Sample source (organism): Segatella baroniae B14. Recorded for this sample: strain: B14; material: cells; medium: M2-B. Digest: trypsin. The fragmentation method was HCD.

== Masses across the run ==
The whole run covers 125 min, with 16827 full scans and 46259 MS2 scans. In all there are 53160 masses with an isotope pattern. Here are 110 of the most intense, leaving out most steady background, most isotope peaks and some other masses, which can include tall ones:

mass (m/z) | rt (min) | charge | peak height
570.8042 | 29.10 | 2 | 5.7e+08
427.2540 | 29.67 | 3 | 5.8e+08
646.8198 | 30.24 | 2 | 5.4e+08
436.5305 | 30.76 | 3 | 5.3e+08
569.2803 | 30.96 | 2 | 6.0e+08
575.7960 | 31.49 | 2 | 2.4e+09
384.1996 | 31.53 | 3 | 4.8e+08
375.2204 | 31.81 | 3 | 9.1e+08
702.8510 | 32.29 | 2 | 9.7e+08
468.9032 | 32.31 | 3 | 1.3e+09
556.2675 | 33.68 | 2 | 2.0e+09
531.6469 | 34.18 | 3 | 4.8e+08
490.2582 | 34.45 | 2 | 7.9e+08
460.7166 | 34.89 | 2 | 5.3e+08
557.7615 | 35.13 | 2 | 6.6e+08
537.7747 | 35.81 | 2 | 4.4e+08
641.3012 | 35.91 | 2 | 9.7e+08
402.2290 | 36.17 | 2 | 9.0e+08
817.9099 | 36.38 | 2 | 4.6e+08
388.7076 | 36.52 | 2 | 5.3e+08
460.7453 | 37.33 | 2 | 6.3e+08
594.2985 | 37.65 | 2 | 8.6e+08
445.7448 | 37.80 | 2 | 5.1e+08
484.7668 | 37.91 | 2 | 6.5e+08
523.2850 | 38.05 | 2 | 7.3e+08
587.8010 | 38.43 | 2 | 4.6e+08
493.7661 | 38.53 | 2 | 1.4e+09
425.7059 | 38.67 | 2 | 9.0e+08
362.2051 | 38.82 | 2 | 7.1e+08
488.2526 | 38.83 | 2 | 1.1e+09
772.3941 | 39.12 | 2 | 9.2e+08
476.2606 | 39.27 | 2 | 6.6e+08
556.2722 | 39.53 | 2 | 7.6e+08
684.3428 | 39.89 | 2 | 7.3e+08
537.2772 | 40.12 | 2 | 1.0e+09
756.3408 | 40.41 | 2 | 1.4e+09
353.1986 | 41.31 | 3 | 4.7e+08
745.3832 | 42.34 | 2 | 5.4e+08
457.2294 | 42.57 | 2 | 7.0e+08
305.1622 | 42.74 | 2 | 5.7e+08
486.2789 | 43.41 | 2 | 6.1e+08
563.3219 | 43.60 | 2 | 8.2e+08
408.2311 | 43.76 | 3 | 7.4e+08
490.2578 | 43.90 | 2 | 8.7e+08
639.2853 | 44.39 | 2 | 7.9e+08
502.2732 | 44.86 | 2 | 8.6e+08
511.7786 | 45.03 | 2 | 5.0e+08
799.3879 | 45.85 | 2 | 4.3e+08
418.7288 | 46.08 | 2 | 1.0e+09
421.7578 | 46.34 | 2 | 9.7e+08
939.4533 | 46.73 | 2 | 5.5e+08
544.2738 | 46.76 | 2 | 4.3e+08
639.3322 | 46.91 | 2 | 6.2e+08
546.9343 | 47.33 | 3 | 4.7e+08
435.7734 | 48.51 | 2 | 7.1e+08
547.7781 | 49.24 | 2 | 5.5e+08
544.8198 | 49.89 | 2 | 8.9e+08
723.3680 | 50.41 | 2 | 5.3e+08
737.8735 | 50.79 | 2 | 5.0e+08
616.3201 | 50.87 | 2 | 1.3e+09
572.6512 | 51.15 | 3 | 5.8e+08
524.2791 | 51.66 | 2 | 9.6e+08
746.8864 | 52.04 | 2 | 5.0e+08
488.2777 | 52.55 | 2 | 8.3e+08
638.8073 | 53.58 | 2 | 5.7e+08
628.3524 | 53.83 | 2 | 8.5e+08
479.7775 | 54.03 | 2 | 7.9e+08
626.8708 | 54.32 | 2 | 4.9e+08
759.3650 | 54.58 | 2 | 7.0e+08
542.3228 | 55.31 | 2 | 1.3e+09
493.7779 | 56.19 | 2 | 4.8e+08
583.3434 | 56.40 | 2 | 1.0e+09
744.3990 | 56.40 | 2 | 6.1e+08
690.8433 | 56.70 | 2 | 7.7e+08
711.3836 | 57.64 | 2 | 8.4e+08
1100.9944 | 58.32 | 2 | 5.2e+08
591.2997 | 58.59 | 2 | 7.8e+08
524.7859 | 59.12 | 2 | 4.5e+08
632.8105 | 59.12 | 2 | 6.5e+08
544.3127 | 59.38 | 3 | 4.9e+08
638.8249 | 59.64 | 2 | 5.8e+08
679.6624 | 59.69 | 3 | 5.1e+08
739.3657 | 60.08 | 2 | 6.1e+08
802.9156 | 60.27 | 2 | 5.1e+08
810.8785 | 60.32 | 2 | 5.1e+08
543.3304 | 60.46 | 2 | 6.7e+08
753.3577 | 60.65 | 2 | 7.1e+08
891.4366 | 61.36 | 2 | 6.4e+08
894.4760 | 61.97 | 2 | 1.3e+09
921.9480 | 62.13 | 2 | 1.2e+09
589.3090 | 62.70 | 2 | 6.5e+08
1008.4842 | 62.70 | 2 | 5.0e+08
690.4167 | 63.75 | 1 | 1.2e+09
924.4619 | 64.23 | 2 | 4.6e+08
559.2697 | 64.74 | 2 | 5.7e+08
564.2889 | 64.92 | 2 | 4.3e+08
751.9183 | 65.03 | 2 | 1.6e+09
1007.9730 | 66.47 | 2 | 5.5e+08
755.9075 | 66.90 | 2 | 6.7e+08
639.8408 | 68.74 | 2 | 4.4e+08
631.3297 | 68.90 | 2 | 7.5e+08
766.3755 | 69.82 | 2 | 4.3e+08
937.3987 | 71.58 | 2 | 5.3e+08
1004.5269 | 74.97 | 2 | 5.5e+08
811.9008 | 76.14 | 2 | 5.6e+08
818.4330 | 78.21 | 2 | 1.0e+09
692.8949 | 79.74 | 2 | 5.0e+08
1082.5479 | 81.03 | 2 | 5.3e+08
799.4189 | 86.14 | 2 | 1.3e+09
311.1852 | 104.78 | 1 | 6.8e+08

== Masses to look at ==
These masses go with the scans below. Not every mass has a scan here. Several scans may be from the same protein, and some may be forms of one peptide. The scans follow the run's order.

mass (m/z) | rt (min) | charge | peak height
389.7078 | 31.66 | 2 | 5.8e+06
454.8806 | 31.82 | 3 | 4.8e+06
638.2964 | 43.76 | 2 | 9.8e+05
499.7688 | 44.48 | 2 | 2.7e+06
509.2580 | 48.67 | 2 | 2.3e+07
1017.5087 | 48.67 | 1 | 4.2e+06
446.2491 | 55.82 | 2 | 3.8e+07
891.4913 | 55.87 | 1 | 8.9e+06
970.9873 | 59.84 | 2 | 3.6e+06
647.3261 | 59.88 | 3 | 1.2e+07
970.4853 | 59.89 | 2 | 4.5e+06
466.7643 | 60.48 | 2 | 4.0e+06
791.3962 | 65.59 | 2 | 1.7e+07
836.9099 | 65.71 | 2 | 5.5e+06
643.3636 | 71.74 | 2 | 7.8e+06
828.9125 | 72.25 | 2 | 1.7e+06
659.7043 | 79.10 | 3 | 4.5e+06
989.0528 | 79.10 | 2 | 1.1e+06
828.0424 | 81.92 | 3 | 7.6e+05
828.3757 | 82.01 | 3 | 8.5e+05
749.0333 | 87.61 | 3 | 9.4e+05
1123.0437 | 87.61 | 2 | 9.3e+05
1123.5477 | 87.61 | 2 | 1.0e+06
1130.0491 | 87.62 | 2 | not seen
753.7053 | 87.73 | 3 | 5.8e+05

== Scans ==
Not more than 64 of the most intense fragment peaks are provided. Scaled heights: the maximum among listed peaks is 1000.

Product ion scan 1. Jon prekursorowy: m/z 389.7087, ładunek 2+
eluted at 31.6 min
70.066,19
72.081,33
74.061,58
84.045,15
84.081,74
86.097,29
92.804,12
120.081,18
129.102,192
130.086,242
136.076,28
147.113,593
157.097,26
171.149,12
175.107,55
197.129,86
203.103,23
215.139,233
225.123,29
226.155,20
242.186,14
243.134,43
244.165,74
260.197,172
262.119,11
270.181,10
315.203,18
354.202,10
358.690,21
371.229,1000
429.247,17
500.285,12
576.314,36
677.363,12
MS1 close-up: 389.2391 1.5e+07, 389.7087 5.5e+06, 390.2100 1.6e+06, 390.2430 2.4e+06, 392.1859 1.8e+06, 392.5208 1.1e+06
Explained peaks: 147.113 -> y1 +K, 244.165 -> y2 +P, 315.203 -> y3 +A, 429.247 -> y4 +N, 576.314 -> y5 +F, 677.363 -> y6 +T, 203.103 -> b2 +TT, 129.102 -> y1-H2O, 130.086 -> y1-NH3, 226.155 -> y2-H2O, 74.061 -> a1, 175.107 -> a2, 70.066 -> Imm-P, 84.081 -> Imm-K-NH3, 120.081 -> Imm-F
Leading candidate: TTFNAPK 0.99

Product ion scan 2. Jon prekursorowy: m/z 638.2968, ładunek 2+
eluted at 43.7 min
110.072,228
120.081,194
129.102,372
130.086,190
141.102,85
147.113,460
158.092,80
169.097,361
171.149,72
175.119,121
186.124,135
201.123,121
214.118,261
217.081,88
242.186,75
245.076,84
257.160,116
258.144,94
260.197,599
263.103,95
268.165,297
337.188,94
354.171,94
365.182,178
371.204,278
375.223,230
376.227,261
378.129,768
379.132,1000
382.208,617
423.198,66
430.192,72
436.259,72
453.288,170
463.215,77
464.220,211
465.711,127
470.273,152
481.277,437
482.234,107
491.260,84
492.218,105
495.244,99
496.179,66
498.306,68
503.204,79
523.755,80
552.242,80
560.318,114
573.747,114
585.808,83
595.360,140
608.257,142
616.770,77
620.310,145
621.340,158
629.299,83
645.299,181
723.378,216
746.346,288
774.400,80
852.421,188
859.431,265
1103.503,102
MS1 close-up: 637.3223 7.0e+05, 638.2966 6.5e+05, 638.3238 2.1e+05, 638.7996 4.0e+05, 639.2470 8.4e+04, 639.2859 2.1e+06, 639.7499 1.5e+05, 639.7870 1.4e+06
Explained peaks: none made
Leading candidate: unknown
A peptide near this m/z would explain some peaks: SSDELTYGYSR [z=2] - 175.119 -> y1, 482.234 -> y4, 645.299 -> y5, 746.346 -> y6, 859.431 -> y7, 1103.503 -> y9

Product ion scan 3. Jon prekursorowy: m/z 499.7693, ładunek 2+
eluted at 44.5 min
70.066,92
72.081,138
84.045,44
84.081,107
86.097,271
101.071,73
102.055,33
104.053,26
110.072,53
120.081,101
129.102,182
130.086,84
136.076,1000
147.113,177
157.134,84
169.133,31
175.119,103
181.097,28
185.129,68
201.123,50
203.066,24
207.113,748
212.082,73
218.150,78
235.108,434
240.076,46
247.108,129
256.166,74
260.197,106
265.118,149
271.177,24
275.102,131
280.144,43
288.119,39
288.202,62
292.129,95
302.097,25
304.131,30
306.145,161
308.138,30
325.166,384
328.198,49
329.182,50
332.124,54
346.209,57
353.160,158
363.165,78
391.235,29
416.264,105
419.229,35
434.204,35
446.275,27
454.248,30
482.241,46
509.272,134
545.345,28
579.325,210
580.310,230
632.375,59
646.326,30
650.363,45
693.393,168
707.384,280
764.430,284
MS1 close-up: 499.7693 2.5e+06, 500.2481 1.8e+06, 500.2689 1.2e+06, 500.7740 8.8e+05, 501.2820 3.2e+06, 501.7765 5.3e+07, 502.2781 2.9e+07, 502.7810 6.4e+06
Explained peaks: 147.113 -> y1 +K, 218.150 -> y2 +A, 346.209 -> y3 +Q, 509.272 -> y4 +Y, 580.310 -> y5 +A, 693.393 -> y6 +L, 764.430 -> y7 +A, 235.108 -> b2 +AY, 306.145 -> b3 +A, 419.229 -> b4 +L, 129.102 -> y1-H2O, 130.086 -> y1-NH3, 201.123 -> y2-NH3, 328.198 -> y3-H2O, 329.182 -> y3-NH3, 207.113 -> a2, 391.235 -> a4, 157.134 -> int AL-CO, 185.129 -> int AL, 256.166 -> int ALA, 292.129 -> int YQ, 363.165 -> int AYQ, 434.204 -> int AYQA, 84.045 -> Imm-Q-NH3, 84.081 -> Imm-K-NH3, 86.097 -> Imm-L/I, 101.071 -> Imm-Q, 136.076 -> Imm-Y
Leading candidate: AYALAYQAK 0.99

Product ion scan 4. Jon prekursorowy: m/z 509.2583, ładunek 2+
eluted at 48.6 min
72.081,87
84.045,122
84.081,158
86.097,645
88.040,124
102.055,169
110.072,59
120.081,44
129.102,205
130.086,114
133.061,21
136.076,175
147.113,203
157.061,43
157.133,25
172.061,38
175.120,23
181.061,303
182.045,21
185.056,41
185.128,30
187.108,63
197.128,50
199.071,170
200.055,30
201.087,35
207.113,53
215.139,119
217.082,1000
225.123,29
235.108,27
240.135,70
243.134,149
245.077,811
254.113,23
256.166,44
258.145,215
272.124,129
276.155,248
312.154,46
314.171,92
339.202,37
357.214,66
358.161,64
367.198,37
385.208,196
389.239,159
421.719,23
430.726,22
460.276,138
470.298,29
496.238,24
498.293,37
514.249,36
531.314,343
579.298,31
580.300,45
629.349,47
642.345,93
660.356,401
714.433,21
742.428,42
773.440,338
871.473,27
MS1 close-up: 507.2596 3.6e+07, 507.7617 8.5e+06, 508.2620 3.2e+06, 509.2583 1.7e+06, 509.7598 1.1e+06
Explained peaks: 147.113 -> y1 +K, 276.155 -> y2 +E, 389.239 -> y3 +I, 460.276 -> y4 +A, 531.314 -> y5 +A, 660.356 -> y6 +E, 773.440 -> y7 +L, 245.077 -> b2 +DE, 358.161 -> b3 +L, 129.102 -> y1-H2O, 130.086 -> y1-NH3, 258.145 -> y2-H2O, 642.345 -> y6-H2O, 88.040 -> a1, 217.082 -> a2, 157.133 -> int AI-CO, 185.128 -> int AI, 201.087 -> int EA, 215.139 -> int EL-CO, 225.123 -> int EL-H2O, 243.134 -> int EL, 254.113 -> int EAA-H2O, 256.166 -> int AAI, 272.124 -> int EAA, 314.171 -> int LEA, 385.208 -> int LEAA, 84.045 -> Imm-E-H2O, 84.081 -> Imm-K-NH3, 86.097 -> Imm-L/I, 102.055 -> Imm-E
Leading candidate: DELEAAIEK 0.99

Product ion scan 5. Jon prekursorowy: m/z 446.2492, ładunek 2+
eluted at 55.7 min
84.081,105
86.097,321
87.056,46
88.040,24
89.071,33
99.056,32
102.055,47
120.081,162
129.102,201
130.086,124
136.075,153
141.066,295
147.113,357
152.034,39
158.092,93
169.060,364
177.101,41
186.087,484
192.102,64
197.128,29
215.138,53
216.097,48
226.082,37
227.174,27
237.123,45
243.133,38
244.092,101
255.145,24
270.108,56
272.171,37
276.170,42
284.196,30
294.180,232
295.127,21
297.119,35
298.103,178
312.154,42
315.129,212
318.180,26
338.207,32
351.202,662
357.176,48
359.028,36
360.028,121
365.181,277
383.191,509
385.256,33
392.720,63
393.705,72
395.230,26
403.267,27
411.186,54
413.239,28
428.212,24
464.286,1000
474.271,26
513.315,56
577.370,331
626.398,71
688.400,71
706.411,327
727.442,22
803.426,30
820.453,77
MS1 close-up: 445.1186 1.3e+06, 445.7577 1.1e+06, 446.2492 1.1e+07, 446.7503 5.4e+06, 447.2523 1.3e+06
Explained peaks: 147.113 -> y1 +K, 294.180 -> y2 +F, 351.202 -> y3 +G, 464.286 -> y4 +L, 577.370 -> y5 +I, 706.411 -> y6 +E, 820.453 -> y7 +N, 186.087 -> b2 +AN, 315.129 -> b3 +E, 428.212 -> b4 +I, 129.102 -> y1-H2O, 130.086 -> y1-NH3, 276.170 -> y2-H2O, 688.400 -> y6-H2O, 803.426 -> y7-NH3, 169.060 -> b2-NH3, 297.119 -> b3-H2O, 298.103 -> b3-NH3, 411.186 -> b4-NH3, 158.092 -> a2, 215.138 -> int EI-CO, 216.097 -> int NE-CO, 226.082 -> int NE-H2O, 227.174 -> int IL, 243.133 -> int EI, 244.092 -> int NE, 284.196 -> int ILG, 318.180 -> int LGF, 357.176 -> int NEI, 413.239 -> int EILG, 84.081 -> Imm-K-NH3, 86.097 -> Imm-L/I, 87.056 -> Imm-N, 102.055 -> Imm-E, 120.081 -> Imm-F
Leading candidate: ANEILGFK 0.99

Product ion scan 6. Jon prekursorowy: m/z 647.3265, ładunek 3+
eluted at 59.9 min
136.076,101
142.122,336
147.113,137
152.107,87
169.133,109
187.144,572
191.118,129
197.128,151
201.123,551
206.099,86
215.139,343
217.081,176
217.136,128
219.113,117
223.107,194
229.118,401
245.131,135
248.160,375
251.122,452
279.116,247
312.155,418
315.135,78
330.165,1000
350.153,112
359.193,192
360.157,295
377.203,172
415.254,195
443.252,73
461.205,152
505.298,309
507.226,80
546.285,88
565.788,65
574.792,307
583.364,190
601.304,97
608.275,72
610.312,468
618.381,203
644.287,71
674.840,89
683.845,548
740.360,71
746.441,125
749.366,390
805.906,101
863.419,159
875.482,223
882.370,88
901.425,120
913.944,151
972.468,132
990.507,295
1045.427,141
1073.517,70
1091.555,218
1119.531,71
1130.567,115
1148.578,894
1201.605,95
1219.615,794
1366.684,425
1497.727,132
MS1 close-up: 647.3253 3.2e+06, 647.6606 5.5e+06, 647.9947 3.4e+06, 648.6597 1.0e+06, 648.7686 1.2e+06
Explained peaks: 147.113 -> y1 +K, 248.160 -> y2 +T, 377.203 -> y3 +E, 505.298 -> y4 +K, 618.381 -> y5 +L, 746.441 -> y6 +Q, 875.482 -> y7 +E, 990.507 -> y8 +D, 1091.555 -> y9 +T, 546.285 -> y9^2, 1148.578 -> y10 +G, 574.792 -> y10^2, 1219.615 -> y11 +A, 610.312 -> y11^2, 1366.684 -> y12 +F, 683.845 -> y12^2, 1497.727 -> y13 +M, 749.366 -> y13^2, 805.906 -> y14^2 +I, 863.419 -> y15^2 +D, 913.944 -> y16^2 +T, 215.139 -> b2 +IT, 330.165 -> b3 +D, 443.252 -> b4 +I, 359.193 -> y3-H2O, 1130.567 -> y10-H2O, 565.788 -> y10-H2O^2, 1201.605 -> y11-H2O, 601.304 -> y11-H2O^2, 674.840 -> y12-H2O^2, 740.360 -> y13-H2O^2, 197.128 -> b2-H2O, 312.155 -> b3-H2O, 187.144 -> a2, 415.254 -> a4, 191.118 -> int FA-CO, 201.123 -> int DI-CO, 217.081 -> int TD, 217.136 -> int IM-CO, 219.113 -> int FA, 229.118 -> int DI, 245.131 -> int IM, 251.122 -> int MF-CO, 279.116 -> int MF, 350.153 -> int MFA, 360.157 -> int DIM, 461.205 -> int TDIM, 507.226 -> int DIMF
Leading candidate: ITDIMFAGTDEQLKETK 0.99

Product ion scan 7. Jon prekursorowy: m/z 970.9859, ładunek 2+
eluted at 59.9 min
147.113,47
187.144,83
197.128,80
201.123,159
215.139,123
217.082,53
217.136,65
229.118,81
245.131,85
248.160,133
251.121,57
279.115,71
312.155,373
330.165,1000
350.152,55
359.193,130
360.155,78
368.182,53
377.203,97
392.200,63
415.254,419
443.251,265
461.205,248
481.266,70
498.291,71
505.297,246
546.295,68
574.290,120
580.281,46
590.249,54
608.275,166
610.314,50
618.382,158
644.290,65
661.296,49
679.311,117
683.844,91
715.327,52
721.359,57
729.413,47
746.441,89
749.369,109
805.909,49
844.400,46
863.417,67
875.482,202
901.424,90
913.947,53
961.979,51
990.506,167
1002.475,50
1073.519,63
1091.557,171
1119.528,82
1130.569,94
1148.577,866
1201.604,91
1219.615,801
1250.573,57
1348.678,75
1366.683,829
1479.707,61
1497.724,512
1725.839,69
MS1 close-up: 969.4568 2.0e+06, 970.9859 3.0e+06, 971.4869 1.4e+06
Explained peaks: 147.113 -> y1 +K, 248.160 -> y2 +T, 377.203 -> y3 +E, 505.297 -> y4 +K, 618.382 -> y5 +L, 746.441 -> y6 +Q, 875.482 -> y7 +E, 990.506 -> y8 +D, 1091.557 -> y9 +T, 1148.577 -> y10 +G, 1219.615 -> y11 +A, 610.314 -> y11^2, 1366.683 -> y12 +F, 683.844 -> y12^2, 1497.724 -> y13 +M, 749.369 -> y13^2, 805.909 -> y14^2 +I, 1725.839 -> y15 +D, 863.417 -> y15^2, 913.947 -> y16^2 +T, 215.139 -> b2 +IT, 330.165 -> b3 +D, 443.251 -> b4 +I, 574.290 -> b5 +M, 721.359 -> b6 +F, 359.193 -> y3-H2O, 729.413 -> y6-NH3, 1130.569 -> y10-H2O, 1201.604 -> y11-H2O, 1348.678 -> y12-H2O, 1479.707 -> y13-H2O, 197.128 -> b2-H2O, 312.155 -> b3-H2O, 187.144 -> a2, 415.254 -> a4, 546.295 -> a5, 961.979 -> p-NH3^2, 201.123 -> int DI-CO, 217.082 -> int TD, 217.136 -> int IM-CO, 229.118 -> int DI, 245.131 -> int IM, 251.121 -> int MF-CO, 279.115 -> int MF, 350.152 -> int MFA, 392.200 -> int IMF, 461.205 -> int TDIM
Leading candidate: ITDIMFAGTDEQLKETK via the M+1 peak 0.99

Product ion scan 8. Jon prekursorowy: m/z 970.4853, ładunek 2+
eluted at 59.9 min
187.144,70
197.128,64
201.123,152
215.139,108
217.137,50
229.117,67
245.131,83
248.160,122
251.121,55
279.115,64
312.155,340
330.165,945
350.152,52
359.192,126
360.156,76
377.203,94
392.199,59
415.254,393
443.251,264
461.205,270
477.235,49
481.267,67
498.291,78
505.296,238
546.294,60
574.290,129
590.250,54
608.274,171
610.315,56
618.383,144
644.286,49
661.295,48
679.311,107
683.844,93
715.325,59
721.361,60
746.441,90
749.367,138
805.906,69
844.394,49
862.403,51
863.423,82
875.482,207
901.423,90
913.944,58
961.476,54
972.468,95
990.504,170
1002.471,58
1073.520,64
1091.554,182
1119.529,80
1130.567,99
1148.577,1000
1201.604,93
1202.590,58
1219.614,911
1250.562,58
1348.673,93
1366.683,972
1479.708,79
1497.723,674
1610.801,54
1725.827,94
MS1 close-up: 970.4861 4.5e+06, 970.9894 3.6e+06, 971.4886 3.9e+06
Same neutral mass as scan 6, in a different charge state and at about the same time. Shared peaks include that scan's y11^2, y12, y12^2, y13, y13^2, y14^2, y15^2 and y16^2.
Explained peaks: 248.160 -> y2 +TK, 377.203 -> y3 +E, 505.296 -> y4 +K, 618.383 -> y5 +L, 746.441 -> y6 +Q, 875.482 -> y7 +E, 990.504 -> y8 +D, 1091.554 -> y9 +T, 1148.577 -> y10 +G, 1219.614 -> y11 +A, 610.315 -> y11^2, 1366.683 -> y12 +F, 683.844 -> y12^2, 1497.723 -> y13 +M, 749.367 -> y13^2, 1610.801 -> y14 +I, 805.906 -> y14^2, 1725.827 -> y15 +D, 863.423 -> y15^2, 913.944 -> y16^2 +T, 215.139 -> b2 +IT, 330.165 -> b3 +D, 443.251 -> b4 +I, 574.290 -> b5 +M, 721.361 -> b6 +F, 359.192 -> y3-H2O, 1130.567 -> y10-H2O, 1201.604 -> y11-H2O, 1202.590 -> y11-NH3, 1348.673 -> y12-H2O, 1479.708 -> y13-H2O, 197.128 -> b2-H2O, 312.155 -> b3-H2O, 187.144 -> a2, 415.254 -> a4, 546.294 -> a5, 961.476 -> p-H2O^2, 201.123 -> int DI-CO, 217.137 -> int IM-CO, 229.117 -> int DI, 245.131 -> int IM, 251.121 -> int MF-CO, 279.115 -> int MF, 350.152 -> int MFA, 360.156 -> int DIM, 392.199 -> int IMF, 461.205 -> int TDIM
Leading candidate: ITDIMFAGTDEQLKETK 0.99

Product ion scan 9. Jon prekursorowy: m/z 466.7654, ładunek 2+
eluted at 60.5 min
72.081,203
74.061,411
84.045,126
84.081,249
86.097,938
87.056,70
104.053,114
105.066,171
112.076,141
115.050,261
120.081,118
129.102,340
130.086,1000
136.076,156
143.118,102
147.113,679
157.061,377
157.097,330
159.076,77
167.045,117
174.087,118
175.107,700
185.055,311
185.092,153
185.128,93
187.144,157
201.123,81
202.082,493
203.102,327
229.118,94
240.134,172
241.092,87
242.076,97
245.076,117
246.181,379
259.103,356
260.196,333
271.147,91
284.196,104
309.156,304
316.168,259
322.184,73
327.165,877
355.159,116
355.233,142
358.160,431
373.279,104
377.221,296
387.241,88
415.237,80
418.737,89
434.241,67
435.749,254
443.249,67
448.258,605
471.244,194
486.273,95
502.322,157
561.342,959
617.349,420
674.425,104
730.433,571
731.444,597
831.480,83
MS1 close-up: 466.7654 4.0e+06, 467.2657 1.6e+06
Explained peaks: 147.113 -> y1 +K, 246.181 -> y2 +V, 377.221 -> y3 +M, 448.258 -> y4 +A, 561.342 -> y5 +L, 674.425 -> y6 +L, 731.444 -> y7 +G, 202.082 -> b2 +SN, 259.103 -> b3 +G, 129.102 -> y1-H2O, 130.086 -> y1-NH3, 185.055 -> b2-NH3, 241.092 -> b3-H2O, 242.076 -> b3-NH3, 355.159 -> b4-NH3, 174.087 -> a2, 185.128 -> int LA, 284.196 -> int GLL, 316.168 -> int LAM, 355.233 -> int GLLA, 415.237 -> int LAMV, 72.081 -> Imm-V, 84.081 -> Imm-K-NH3, 86.097 -> Imm-L/I, 87.056 -> Imm-N, 104.053 -> Imm-M
Leading candidate: SNGLLAMVK 0.99

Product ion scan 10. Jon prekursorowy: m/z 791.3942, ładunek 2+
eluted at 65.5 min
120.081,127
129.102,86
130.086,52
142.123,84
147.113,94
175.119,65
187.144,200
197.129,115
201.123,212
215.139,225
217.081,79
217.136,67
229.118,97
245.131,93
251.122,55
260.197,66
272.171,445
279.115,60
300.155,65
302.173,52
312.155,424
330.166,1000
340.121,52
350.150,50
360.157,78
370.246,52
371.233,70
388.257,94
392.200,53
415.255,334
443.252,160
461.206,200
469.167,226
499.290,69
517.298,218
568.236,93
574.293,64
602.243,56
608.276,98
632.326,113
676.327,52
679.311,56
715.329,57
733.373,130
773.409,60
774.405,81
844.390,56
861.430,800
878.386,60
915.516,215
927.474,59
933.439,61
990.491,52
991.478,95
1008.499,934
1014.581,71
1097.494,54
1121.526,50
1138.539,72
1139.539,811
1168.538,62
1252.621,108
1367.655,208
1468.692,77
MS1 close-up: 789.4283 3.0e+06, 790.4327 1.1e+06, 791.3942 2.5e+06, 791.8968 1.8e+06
Compared with scan 8, this peptide measures about 358.18 Da lighter. Recurring here: scan 8's b2, b3, b4 and b5. Moved by the same mass: that scan's y4 to 147.113 (y1 here), y5 to 260.197 (y2 here), y6 to 388.257 (y3 here), y7 to 517.298 (y4 here), y8 to 632.326 (y5 here).
Explained peaks: 147.113 -> y1 +K, 260.197 -> y2 +L, 388.257 -> y3 +Q, 517.298 -> y4 +E, 632.326 -> y5 +D, 733.373 -> y6 +T, 861.430 -> y8 +AG, 1008.499 -> y9 +F, 1139.539 -> y10 +M, 1252.621 -> y11 +I, 1367.655 -> y12 +D, 1468.692 -> y13 +T, 215.139 -> b2 +IT, 330.166 -> b3 +D, 443.252 -> b4 +I, 574.293 -> b5 +M, 129.102 -> y1-H2O, 130.086 -> y1-NH3, 370.246 -> y3-H2O, 371.233 -> y3-NH3, 499.290 -> y4-H2O, 990.491 -> y9-H2O, 991.478 -> y9-NH3, 1121.526 -> y10-H2O, 197.129 -> b2-H2O, 312.155 -> b3-H2O, 187.144 -> a2, 302.173 -> a3, 415.255 -> a4, 201.123 -> int DI-CO, 217.081 -> int TD, 217.136 -> int IM-CO, 229.118 -> int DI, 245.131 -> int IM, 251.122 -> int MF-CO, 279.115 -> int MF, 360.157 -> int DIM, 392.200 -> int IMF, 461.206 -> int TDIM, 120.081 -> Imm-F
Leading candidate: ITDIMFAGTDEQLK 0.99

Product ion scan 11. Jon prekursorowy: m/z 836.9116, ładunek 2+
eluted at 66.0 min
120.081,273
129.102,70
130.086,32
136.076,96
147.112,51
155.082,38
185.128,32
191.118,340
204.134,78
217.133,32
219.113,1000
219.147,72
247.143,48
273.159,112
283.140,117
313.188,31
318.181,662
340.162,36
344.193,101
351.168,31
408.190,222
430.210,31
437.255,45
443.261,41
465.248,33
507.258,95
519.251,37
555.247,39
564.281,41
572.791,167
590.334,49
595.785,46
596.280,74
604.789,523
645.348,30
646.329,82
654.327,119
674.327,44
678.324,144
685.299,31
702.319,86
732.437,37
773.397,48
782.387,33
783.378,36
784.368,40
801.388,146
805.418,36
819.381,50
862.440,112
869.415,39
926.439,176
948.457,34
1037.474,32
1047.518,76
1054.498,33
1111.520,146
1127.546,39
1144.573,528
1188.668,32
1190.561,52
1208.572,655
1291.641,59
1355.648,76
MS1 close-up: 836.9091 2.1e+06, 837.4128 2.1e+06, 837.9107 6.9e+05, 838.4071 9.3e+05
Explained peaks: 147.112 -> y1 +K, 204.134 -> y2 +G, 351.168 -> y3 +M(ox), 408.190 -> y4 +G, 507.258 -> y5 +V, 654.327 -> y6 +F, 782.387 -> y7 +Q, 869.415 -> y8 +S, 926.439 -> y9 +G, 1054.498 -> y10 +Q, 1111.520 -> y11 +G, 1208.572 -> y12 +P, 604.789 -> y12^2, 1355.648 -> y13 +F, 678.324 -> y13^2, 801.388 -> y15^2 +FV, 219.113 -> b2 +AF, 318.181 -> b3 +V, 465.248 -> b4 +F, 129.102 -> y1-H2O, 130.086 -> y1-NH3, 344.193 -> y4-CH4SO, 443.261 -> y5-CH4SO, 805.418 -> y8-CH4SO, 862.440 -> y9-CH4SO, 1037.474 -> y10-NH3, 1047.518 -> y11-CH4SO, 1144.573 -> y12-CH4SO, 1190.561 -> y12-H2O, 572.791 -> y12-CH4SO^2, 595.785 -> y12-H2O^2, 596.280 -> y12-NH3^2, 1291.641 -> y13-CH4SO, 646.329 -> y13-CH4SO^2, 191.118 -> a2, 437.255 -> a4, 155.082 -> int PG, 219.147 -> int FV-CO, 247.143 -> int FV, 283.140 -> int PGQ, 340.162 -> int PGQG, 430.210 -> int FPGQ, 120.081 -> Imm-F
Leading candidate: AFVFPGQGSQFVGM(ox)GK 0.99

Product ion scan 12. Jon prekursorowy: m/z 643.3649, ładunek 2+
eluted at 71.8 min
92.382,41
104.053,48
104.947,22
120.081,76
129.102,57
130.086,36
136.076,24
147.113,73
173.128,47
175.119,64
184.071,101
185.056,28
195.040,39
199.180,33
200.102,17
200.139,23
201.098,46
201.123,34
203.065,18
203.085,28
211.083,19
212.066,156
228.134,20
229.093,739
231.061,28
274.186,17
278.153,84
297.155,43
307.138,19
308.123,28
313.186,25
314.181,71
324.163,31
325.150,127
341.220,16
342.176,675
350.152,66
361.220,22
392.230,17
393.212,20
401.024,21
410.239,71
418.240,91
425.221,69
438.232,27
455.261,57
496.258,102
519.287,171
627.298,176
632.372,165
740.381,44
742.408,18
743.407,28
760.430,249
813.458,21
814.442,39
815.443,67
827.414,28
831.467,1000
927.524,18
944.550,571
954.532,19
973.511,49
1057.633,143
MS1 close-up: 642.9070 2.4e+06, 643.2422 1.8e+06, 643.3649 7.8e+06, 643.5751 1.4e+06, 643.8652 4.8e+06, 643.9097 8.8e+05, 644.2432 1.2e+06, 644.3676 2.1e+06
Explained peaks: 175.119 -> y1 +R, 274.186 -> y2 +V, 361.220 -> y3 +S, 418.240 -> y4 +G, 519.287 -> y5 +T, 632.372 -> y6 +L, 760.430 -> y7 +Q, 831.467 -> y8 +A, 944.550 -> y9 +I, 1057.633 -> y10 +L, 229.093 -> b2 +NN, 342.176 -> b3 +L, 455.261 -> b4 +I, 743.407 -> y7-NH3, 813.458 -> y8-H2O, 814.442 -> y8-NH3, 927.524 -> y9-NH3, 211.083 -> b2-H2O, 212.066 -> b2-NH3, 324.163 -> b3-H2O, 325.150 -> b3-NH3, 438.232 -> b4-NH3, 201.098 -> a2, 314.181 -> a3, 200.102 -> int AQ, 200.139 -> int NL-CO, 228.134 -> int NL, 313.186 -> int IAQ, 341.220 -> int NLI
Leading candidate: NNLIAQLTGSVR 0.99

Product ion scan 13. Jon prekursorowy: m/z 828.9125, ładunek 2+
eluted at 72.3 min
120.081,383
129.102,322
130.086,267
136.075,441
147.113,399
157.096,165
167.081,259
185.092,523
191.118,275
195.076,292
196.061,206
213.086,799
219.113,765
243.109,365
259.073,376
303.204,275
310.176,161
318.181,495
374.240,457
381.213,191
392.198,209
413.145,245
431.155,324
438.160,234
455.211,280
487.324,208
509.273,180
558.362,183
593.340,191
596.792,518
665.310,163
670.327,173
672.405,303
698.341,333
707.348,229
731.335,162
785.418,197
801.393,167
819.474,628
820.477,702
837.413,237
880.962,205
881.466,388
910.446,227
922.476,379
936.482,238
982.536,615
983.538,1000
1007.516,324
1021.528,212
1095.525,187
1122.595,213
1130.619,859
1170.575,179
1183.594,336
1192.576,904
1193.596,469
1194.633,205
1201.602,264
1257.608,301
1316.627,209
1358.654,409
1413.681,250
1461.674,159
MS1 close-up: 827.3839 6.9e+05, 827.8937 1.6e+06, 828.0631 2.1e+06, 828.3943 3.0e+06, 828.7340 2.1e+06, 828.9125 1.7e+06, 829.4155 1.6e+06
Against scan 11, this peptide measures about 16.00 Da lighter. The peaks in common include that scan's b2, b3 and y1. Moved by the same mass, divided by the ion's charge: scan 11's y4 to 392.198, y9 to 910.446, y11 to 1095.525, y12 to 1192.576, y12^2 to 596.792.
Explained peaks: 147.113 -> y1 +K, 392.198 -> y4 +GMG, 910.446 -> y9, 1095.525 -> y11 +GQ, 1192.576 -> y12 +P, 596.792 -> y12^2, 670.327 -> y13^2 +F, 219.113 -> b2 +AF, 318.181 -> b3 +V, 129.102 -> y1-H2O, 130.086 -> y1-NH3, 191.118 -> a2, 243.109 -> int GQG, 120.081 -> Imm-F
Leading candidate: AFVFPGQGSQFVGMGK 0.90

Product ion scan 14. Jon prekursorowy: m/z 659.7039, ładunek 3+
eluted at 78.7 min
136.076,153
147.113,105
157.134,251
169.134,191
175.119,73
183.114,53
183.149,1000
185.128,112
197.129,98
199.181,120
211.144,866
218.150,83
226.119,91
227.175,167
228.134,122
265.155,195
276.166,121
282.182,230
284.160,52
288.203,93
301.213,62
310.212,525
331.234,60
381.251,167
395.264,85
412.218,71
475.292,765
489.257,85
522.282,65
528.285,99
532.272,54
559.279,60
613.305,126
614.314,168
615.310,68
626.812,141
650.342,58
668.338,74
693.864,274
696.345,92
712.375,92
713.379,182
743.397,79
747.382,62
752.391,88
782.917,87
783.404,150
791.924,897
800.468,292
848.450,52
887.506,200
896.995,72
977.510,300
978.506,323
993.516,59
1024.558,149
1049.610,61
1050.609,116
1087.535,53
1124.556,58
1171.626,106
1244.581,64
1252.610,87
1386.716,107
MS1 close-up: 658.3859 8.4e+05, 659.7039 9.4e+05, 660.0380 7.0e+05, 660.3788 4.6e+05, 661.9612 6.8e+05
Explained peaks: 147.113 -> y1 +K, 218.150 -> y2 +A, 331.234 -> y3 +L, 800.468 -> y7, 887.506 -> y8 +S, 1024.558 -> y9 +H, 1171.626 -> y10 +F, 650.342 -> y12^2 +GA, 1386.716 -> y13 +S, 693.864 -> y13^2, 743.397 -> y14^2 +V, 791.924 -> y15^2 +P, 896.995 -> y17^2 +PL, 185.128 -> b2 +AL, 282.182 -> b3 +P, 395.264 -> b4 +L, 782.917 -> y15-H2O^2, 783.404 -> y15-NH3^2, 157.134 -> a2, 284.160 -> int PVS, 310.212 -> int LPV, 412.218 -> int PVSGA
Leading candidate: ALPLPVSGAFHSPLMQLAK 0.99

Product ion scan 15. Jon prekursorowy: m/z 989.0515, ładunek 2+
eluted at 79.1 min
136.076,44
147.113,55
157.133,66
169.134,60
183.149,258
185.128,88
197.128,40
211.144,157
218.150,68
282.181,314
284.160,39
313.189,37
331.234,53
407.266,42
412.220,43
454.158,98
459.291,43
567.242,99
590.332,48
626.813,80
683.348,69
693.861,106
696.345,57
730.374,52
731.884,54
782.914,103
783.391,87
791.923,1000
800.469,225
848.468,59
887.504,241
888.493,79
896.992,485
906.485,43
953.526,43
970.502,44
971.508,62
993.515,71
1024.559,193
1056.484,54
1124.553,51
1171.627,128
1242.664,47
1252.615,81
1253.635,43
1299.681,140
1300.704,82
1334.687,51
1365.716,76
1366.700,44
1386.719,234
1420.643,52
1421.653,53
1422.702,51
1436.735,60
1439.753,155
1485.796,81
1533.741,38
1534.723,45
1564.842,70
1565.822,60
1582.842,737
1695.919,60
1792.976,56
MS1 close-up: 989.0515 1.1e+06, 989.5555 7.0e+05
The same neutral mass as scan 14, in a different charge state and at about the same time. The peaks in common include scan 14's y7, y8, y9, y10, y13, y13^2, y15^2 and y17^2.
Explained peaks: 147.113 -> y1 +K, 218.150 -> y2 +A, 331.234 -> y3 +L, 459.291 -> y4 +Q, 590.332 -> y5 +M, 800.469 -> y7 +PL, 887.504 -> y8 +S, 1024.559 -> y9 +H, 1171.627 -> y10 +F, 1242.664 -> y11 +A, 1299.681 -> y12 +G, 1386.719 -> y13 +S, 693.861 -> y13^2, 1485.796 -> y14 +V, 1582.842 -> y15 +P, 791.923 -> y15^2, 1695.919 -> y16 +L, 848.468 -> y16^2, 1792.976 -> y17 +P, 896.992 -> y17^2, 953.526 -> y18^2 +L, 185.128 -> b2 +AL, 282.181 -> b3 +P, 1564.842 -> y15-H2O, 1565.822 -> y15-NH3, 782.914 -> y15-H2O^2, 157.133 -> a2, 169.134 -> int PV-CO, 183.149 -> int LP-CO, 197.128 -> int PV, 211.144 -> int LP, 284.160 -> int PVS, 313.189 -> int QLA, 407.266 -> int PLPV, 412.220 -> int PVSGA
Leading candidate: ALPLPVSGAFHSPLMQLAK 0.99

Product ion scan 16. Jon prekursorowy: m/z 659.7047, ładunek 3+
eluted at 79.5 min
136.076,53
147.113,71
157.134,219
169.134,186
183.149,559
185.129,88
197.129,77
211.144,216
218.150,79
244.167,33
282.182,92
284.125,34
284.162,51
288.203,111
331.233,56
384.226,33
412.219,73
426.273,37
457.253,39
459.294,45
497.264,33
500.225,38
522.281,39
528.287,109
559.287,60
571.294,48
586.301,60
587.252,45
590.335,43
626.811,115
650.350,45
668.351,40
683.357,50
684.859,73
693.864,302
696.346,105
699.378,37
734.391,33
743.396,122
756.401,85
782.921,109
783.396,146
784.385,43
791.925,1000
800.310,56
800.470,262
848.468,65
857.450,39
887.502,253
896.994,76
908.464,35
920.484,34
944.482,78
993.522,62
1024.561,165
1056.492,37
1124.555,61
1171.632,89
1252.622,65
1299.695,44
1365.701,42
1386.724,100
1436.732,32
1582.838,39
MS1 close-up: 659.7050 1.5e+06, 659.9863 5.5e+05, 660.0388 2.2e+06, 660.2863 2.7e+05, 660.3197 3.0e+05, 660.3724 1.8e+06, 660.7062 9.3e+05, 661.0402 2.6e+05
Same precursor as scan 14. Shared peaks include scan 14's y9, y10, y12^2, y13, y13^2, y14^2, y15^2 and y17^2.
Explained peaks: 147.113 -> y1 +K, 218.150 -> y2 +A, 331.233 -> y3 +L, 459.294 -> y4 +Q, 590.335 -> y5 +M, 800.470 -> y7 +PL, 887.502 -> y8 +S, 1024.561 -> y9 +H, 1171.632 -> y10 +F, 1299.695 -> y12 +GA, 650.350 -> y12^2, 1386.724 -> y13 +S, 693.864 -> y13^2, 743.396 -> y14^2 +V, 1582.838 -> y15 +P, 791.925 -> y15^2, 848.468 -> y16^2 +L, 896.994 -> y17^2 +P, 185.129 -> b2 +AL, 282.182 -> b3 +P, 684.859 -> y13-H2O^2, 734.391 -> y14-H2O^2, 782.921 -> y15-H2O^2, 157.134 -> a2, 169.134 -> int PV-CO, 183.149 -> int LP-CO, 197.129 -> int PV, 211.144 -> int LP, 284.162 -> int PVS, 412.219 -> int PVSGA, 559.287 -> int PVSGAF
Leading candidate: ALPLPVSGAFHSPLMQLAK 0.99

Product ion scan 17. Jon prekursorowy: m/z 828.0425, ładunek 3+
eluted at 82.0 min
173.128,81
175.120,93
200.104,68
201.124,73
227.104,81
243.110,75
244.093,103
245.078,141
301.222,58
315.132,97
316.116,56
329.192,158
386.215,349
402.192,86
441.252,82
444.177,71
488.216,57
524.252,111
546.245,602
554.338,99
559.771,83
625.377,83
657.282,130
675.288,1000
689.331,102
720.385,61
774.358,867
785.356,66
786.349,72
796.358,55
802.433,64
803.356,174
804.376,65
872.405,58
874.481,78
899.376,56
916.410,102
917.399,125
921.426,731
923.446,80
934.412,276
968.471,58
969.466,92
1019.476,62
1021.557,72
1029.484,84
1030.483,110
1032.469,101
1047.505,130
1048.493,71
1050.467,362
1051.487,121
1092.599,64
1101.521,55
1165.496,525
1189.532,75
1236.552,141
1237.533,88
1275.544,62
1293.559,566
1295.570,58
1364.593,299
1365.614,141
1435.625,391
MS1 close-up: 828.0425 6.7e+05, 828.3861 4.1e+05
Explained peaks: 175.120 -> y1 +R, 329.192 -> y3 +PG, 386.215 -> y4 +G, 546.245 -> y5 +C(cam), 675.288 -> y6 +E, 774.358 -> y7 +V, 921.426 -> y8 +F, 1050.467 -> y9 +E, 1165.496 -> y10 +D, 1293.559 -> y12 +GA, 1364.593 -> y13 +A, 1435.625 -> y14 +A, 689.331 -> b6, 934.412 -> b8 +NM, 1047.505 -> b9 +I, 657.282 -> y6-H2O, 1032.469 -> y9-H2O, 1275.544 -> y12-H2O, 785.356 -> b7-H2O, 786.349 -> b7-NH3, 916.410 -> b8-H2O, 1029.484 -> b9-H2O, 1030.483 -> b9-NH3, 1101.521 -> b10-NH3, 200.104 -> int AAG, 243.110 -> int QN, 244.093 -> int GAD, 245.078 -> int DE, 315.132 -> int AGAD, 316.116 -> int ADE
Leading candidate: WTSSVQNMIAAGADEFVEC(cam)GPGR 0.99

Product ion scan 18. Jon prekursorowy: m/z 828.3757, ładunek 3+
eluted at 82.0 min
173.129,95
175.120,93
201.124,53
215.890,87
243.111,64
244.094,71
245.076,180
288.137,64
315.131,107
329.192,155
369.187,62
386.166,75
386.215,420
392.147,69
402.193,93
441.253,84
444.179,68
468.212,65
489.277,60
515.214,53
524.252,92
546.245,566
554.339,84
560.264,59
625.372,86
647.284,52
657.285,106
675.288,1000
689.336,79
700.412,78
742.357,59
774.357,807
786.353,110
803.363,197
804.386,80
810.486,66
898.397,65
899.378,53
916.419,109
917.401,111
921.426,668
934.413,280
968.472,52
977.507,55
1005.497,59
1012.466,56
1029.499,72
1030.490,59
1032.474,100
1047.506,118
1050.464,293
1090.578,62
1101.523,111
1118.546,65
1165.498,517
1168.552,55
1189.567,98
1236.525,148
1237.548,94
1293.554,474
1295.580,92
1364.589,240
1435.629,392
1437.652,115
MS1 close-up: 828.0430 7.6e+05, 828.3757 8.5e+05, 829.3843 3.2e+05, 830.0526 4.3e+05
Explained peaks: 175.120 -> y1 +R, 329.192 -> y3 +PG, 386.215 -> y4 +G, 546.245 -> y5 +C(cam), 675.288 -> y6 +E, 774.357 -> y7 +V, 921.426 -> y8 +F, 1050.464 -> y9 +E, 1165.498 -> y10 +D, 1236.525 -> y11 +A, 1293.554 -> y12 +G, 647.284 -> y12^2, 1364.589 -> y13 +A, 1435.629 -> y14 +A, 288.137 -> b2 +WT, 689.336 -> b6, 803.363 -> b7 +N, 934.413 -> b8 +M, 1047.506 -> b9 +I, 1118.546 -> b10 +A, 1189.567 -> b11 +A, 369.187 -> y4-NH3, 657.285 -> y6-H2O, 1032.474 -> y9-H2O, 444.179 -> b4-H2O, 786.353 -> b7-NH3, 1029.499 -> b9-H2O, 1101.523 -> b10-NH3, 243.111 -> int QN, 244.094 -> int GAD, 245.076 -> int DE, 315.131 -> int AGAD, 392.147 -> int DEF
Leading candidate: WTSSVQNMIAAGADEFVEC(cam)GPGR via the M+1 peak 0.99

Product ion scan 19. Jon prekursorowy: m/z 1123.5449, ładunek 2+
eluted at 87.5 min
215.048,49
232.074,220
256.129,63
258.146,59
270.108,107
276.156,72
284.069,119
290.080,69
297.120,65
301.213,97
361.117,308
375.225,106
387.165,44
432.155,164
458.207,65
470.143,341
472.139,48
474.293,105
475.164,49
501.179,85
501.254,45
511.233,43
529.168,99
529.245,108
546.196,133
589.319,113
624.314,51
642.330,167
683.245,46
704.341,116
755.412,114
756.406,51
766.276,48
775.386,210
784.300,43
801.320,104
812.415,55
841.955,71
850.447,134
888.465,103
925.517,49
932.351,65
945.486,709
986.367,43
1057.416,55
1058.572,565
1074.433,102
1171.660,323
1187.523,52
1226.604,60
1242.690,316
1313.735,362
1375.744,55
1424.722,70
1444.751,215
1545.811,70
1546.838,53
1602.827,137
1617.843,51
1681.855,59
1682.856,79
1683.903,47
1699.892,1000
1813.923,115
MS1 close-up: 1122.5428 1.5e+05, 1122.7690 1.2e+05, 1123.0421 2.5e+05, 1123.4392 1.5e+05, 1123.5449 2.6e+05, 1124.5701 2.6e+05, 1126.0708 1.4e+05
Explained peaks: 276.156 -> y2 +EK, 375.225 -> y3 +V, 474.293 -> y4 +V, 589.319 -> y5 +D, 704.341 -> y6 +D, 775.386 -> y7 +A, 888.465 -> y8 +L, 945.486 -> y9 +G, 1058.572 -> y10 +I, 1171.660 -> y11 +I, 1242.690 -> y12 +A, 1313.735 -> y13 +A, 1444.751 -> y14 +M, 1545.811 -> y15 +T, 1602.827 -> y16 +G, 1699.892 -> y17 +P, 850.447 -> y17^2, 1813.923 -> y18 +N, 232.074 -> b2 +AC(cam), 361.117 -> b3 +E, 432.155 -> b4 +A, 546.196 -> b5 +N, 801.320 -> b8 +PGT, 932.351 -> b9 +M, 1074.433 -> b11 +AA, 1187.523 -> b12 +I, 258.146 -> y2-H2O, 1681.855 -> y17-H2O, 1682.856 -> y17-NH3, 529.168 -> b5-NH3, 683.245 -> b7-NH3, 784.300 -> b8-NH3, 986.367 -> b10-NH3, 1057.416 -> b11-NH3, 256.129 -> int PGT, 290.080 -> int C(cam)E, 458.207 -> int PGTMA, 475.164 -> int C(cam)EAN, 529.245 -> int PGTMAA
Leading candidate: AC(cam)EANPGTMAAIIGLADDVVEK via the M+1 peak 0.99

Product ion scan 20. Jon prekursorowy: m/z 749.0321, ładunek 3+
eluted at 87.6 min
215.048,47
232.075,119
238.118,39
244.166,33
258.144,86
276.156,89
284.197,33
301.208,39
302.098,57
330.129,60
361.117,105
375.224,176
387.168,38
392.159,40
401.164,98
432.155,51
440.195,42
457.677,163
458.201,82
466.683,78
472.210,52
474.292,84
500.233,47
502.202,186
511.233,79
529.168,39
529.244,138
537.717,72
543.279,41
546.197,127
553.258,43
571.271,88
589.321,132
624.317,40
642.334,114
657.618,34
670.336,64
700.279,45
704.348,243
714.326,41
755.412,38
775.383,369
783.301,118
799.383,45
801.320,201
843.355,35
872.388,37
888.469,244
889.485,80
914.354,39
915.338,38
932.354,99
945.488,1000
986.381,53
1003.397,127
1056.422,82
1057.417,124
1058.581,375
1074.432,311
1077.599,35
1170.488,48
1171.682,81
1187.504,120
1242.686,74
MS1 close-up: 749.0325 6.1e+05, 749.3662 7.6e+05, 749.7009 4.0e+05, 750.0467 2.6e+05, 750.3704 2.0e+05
Explained peaks: 276.156 -> y2 +EK, 375.224 -> y3 +V, 474.292 -> y4 +V, 589.321 -> y5 +D, 704.348 -> y6 +D, 775.383 -> y7 +A, 888.469 -> y8 +L, 945.488 -> y9 +G, 1058.581 -> y10 +I, 1242.686 -> y12 +AI, 232.075 -> b2 +AC(cam), 361.117 -> b3 +E, 432.155 -> b4 +A, 546.197 -> b5 +N, 700.279 -> b7 +PG, 801.320 -> b8 +T, 932.354 -> b9 +M, 1003.397 -> b10 +A, 1074.432 -> b11 +A, 258.144 -> y2-H2O, 529.168 -> b5-NH3, 914.354 -> b9-H2O, 915.338 -> b9-NH3, 1056.422 -> b11-H2O, 1057.417 -> b11-NH3, 1170.488 -> b12-NH3, 284.197 -> int IIG, 302.098 -> int ADD, 330.129 -> int DDV, 387.168 -> int PGTM, 401.164 -> int ADDV, 529.244 -> int PGTMAA
Leading candidate: AC(cam)EANPGTMAAIIGLADDVVEK 0.99

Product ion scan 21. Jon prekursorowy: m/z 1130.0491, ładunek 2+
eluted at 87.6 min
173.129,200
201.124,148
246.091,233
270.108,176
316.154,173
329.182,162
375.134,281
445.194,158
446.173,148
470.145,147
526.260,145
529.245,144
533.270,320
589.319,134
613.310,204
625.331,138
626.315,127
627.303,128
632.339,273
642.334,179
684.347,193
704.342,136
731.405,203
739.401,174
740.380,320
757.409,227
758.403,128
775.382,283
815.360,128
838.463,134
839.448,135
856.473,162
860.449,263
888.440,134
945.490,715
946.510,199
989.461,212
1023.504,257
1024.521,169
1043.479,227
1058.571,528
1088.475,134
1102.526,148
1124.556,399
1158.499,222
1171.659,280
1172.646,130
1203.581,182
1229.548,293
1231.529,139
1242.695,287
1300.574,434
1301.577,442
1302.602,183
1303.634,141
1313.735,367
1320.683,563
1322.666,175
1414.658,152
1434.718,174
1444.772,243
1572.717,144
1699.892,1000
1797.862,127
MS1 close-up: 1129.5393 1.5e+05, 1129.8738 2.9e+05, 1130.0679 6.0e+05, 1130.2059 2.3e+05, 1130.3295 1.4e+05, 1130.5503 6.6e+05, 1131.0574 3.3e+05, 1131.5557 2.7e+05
Compared with scan 20, this peptide measures about 14.01 Da heavier. Shared peaks include that scan's y5, y6, y7, y9, y10 and y12. Moved by the same mass: that scan's b2 to 246.091, b3 to 375.134, b4 to 446.173.
Explained peaks: 589.319 -> y5, 704.342 -> y6 +D, 775.382 -> y7 +A, 945.490 -> y9 +GL, 1058.571 -> y10 +I, 1171.659 -> y11 +I, 1242.695 -> y12 +A, 1313.735 -> y13 +A, 1444.772 -> y14 +M, 1699.892 -> y17 +PGT, 246.091 -> b2 +AC(pam), 375.134 -> b3 +E, 446.173 -> b4 +A, 529.245 -> int PGTMAA
Leading candidate: AC(pam)EANPGTMAAIIGLADDVVEK 0.75 or something unlisted 0.25

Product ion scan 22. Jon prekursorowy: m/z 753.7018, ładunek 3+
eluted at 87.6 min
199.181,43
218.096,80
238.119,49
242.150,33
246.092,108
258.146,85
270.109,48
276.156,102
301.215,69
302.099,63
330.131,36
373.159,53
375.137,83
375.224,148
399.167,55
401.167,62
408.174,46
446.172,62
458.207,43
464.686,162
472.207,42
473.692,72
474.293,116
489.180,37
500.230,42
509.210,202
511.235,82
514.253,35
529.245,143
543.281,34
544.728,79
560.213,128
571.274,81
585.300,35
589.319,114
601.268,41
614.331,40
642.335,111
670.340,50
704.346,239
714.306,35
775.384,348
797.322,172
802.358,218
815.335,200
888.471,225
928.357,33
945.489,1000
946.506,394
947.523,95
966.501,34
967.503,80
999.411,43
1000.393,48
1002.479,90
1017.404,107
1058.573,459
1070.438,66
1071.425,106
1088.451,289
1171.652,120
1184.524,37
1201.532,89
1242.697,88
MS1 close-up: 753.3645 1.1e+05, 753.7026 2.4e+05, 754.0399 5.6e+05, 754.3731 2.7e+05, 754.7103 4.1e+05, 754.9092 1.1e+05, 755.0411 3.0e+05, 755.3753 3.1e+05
Relative to scan 20, the neutral mass is about 14.01 Da heavier. Shared peaks include scan 20's y4, y5, y6, y7, y8, y9, y10 and y12. Moved by the same mass: that scan's b2 to 246.092, b4 to 446.172, b5 to 560.213, b8 to 815.335, b10 to 1017.404.
Explained peaks: 276.156 -> y2 +EK, 375.224 -> y3 +V, 474.293 -> y4 +V, 589.319 -> y5 +D, 704.346 -> y6 +D, 775.384 -> y7 +A, 888.471 -> y8 +L, 945.489 -> y9 +G, 1058.573 -> y10 +I, 1171.652 -> y11 +I, 1242.697 -> y12 +A, 246.092 -> b2 +AC(pam), 375.137 -> b3 +E, 446.172 -> b4 +A, 560.213 -> b5 +N, 815.335 -> b8 +PGT, 1017.404 -> b10 +MA, 1088.451 -> b11 +A, 1201.532 -> b12 +I, 258.146 -> y2-H2O, 797.322 -> b8-H2O, 928.357 -> b9-H2O, 999.411 -> b10-H2O, 1000.393 -> b10-NH3, 1070.438 -> b11-H2O, 1071.425 -> b11-NH3, 218.096 -> a2, 242.150 -> int GLA, 302.099 -> int ADD, 330.131 -> int DDV, 401.167 -> int ADDV, 458.207 -> int PGTMA, 489.180 -> int C(pam)EAN, 529.245 -> int PGTMAA
Leading candidate: AC(pam)EANPGTMAAIIGLADDVVEK 0.75 or something unlisted 0.25

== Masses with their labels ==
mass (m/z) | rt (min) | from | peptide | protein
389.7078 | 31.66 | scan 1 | TTFNAPK | fabD
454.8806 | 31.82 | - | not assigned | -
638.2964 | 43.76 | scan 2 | not assigned | -
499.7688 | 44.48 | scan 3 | AYALAYQAK | sufE
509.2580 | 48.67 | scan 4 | DELEAAIEK | fabD
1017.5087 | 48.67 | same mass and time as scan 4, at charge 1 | DELEAAIEK | fabD
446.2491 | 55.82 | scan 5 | ANEILGFK | fabD
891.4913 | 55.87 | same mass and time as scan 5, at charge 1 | ANEILGFK | fabD
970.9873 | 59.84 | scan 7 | ITDIMFAGTDEQLKETK via the M+1 peak | fabD
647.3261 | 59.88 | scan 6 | ITDIMFAGTDEQLKETK | fabD
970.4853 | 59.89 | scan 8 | ITDIMFAGTDEQLKETK | fabD
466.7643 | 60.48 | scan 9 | SNGLLAMVK | sufE
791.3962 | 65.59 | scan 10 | ITDIMFAGTDEQLK | fabD
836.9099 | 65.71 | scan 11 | AFVFPGQGSQFVGM(ox)GK | fabD
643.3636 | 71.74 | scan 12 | NNLIAQLTGSVR | fabD
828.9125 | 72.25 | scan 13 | AFVFPGQGSQFVGMGK | fabD
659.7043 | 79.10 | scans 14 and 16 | ALPLPVSGAFHSPLMQLAK | fabD
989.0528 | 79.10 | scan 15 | ALPLPVSGAFHSPLMQLAK | fabD
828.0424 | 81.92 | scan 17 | WTSSVQNMIAAGADEFVEC(cam)GPGR | fabD
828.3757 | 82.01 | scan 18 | WTSSVQNMIAAGADEFVEC(cam)GPGR via the M+1 peak | fabD
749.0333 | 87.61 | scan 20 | AC(cam)EANPGTMAAIIGLADDVVEK | fabD
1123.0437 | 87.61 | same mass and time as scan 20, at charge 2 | AC(cam)EANPGTMAAIIGLADDVVEK | fabD
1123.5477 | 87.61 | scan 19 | AC(cam)EANPGTMAAIIGLADDVVEK via the M+1 peak | fabD
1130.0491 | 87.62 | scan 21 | AC(pam)EANPGTMAAIIGLADDVVEK (uncertain) | fabD, if the peptide is right
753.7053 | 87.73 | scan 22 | AC(pam)EANPGTMAAIIGLADDVVEK (uncertain) | fabD, if the peptide is right

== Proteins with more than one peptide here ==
- Scans 1, 4, 5, 6, 7, 8, 10, 11, 12, 13, 14, 15, 16, 17, 18, 19 and 20: 10 peptides of Malonyl CoA-acyl carrier protein transacylase (fabD, D8DYP4, Segatella baroniae). These scans cover residues 3-18, 34-58, 120-141, 188-222 and 242-276 of its 295 residues. Scans 21 and 22 may belong here too.
- Scans 3 and 9: 2 peptides of Fe-S metabolism associated domain subfamily (sufE, D8DY26, Segatella baroniae). These scans cover residues 118-126 and 130-138 of its 140 residues.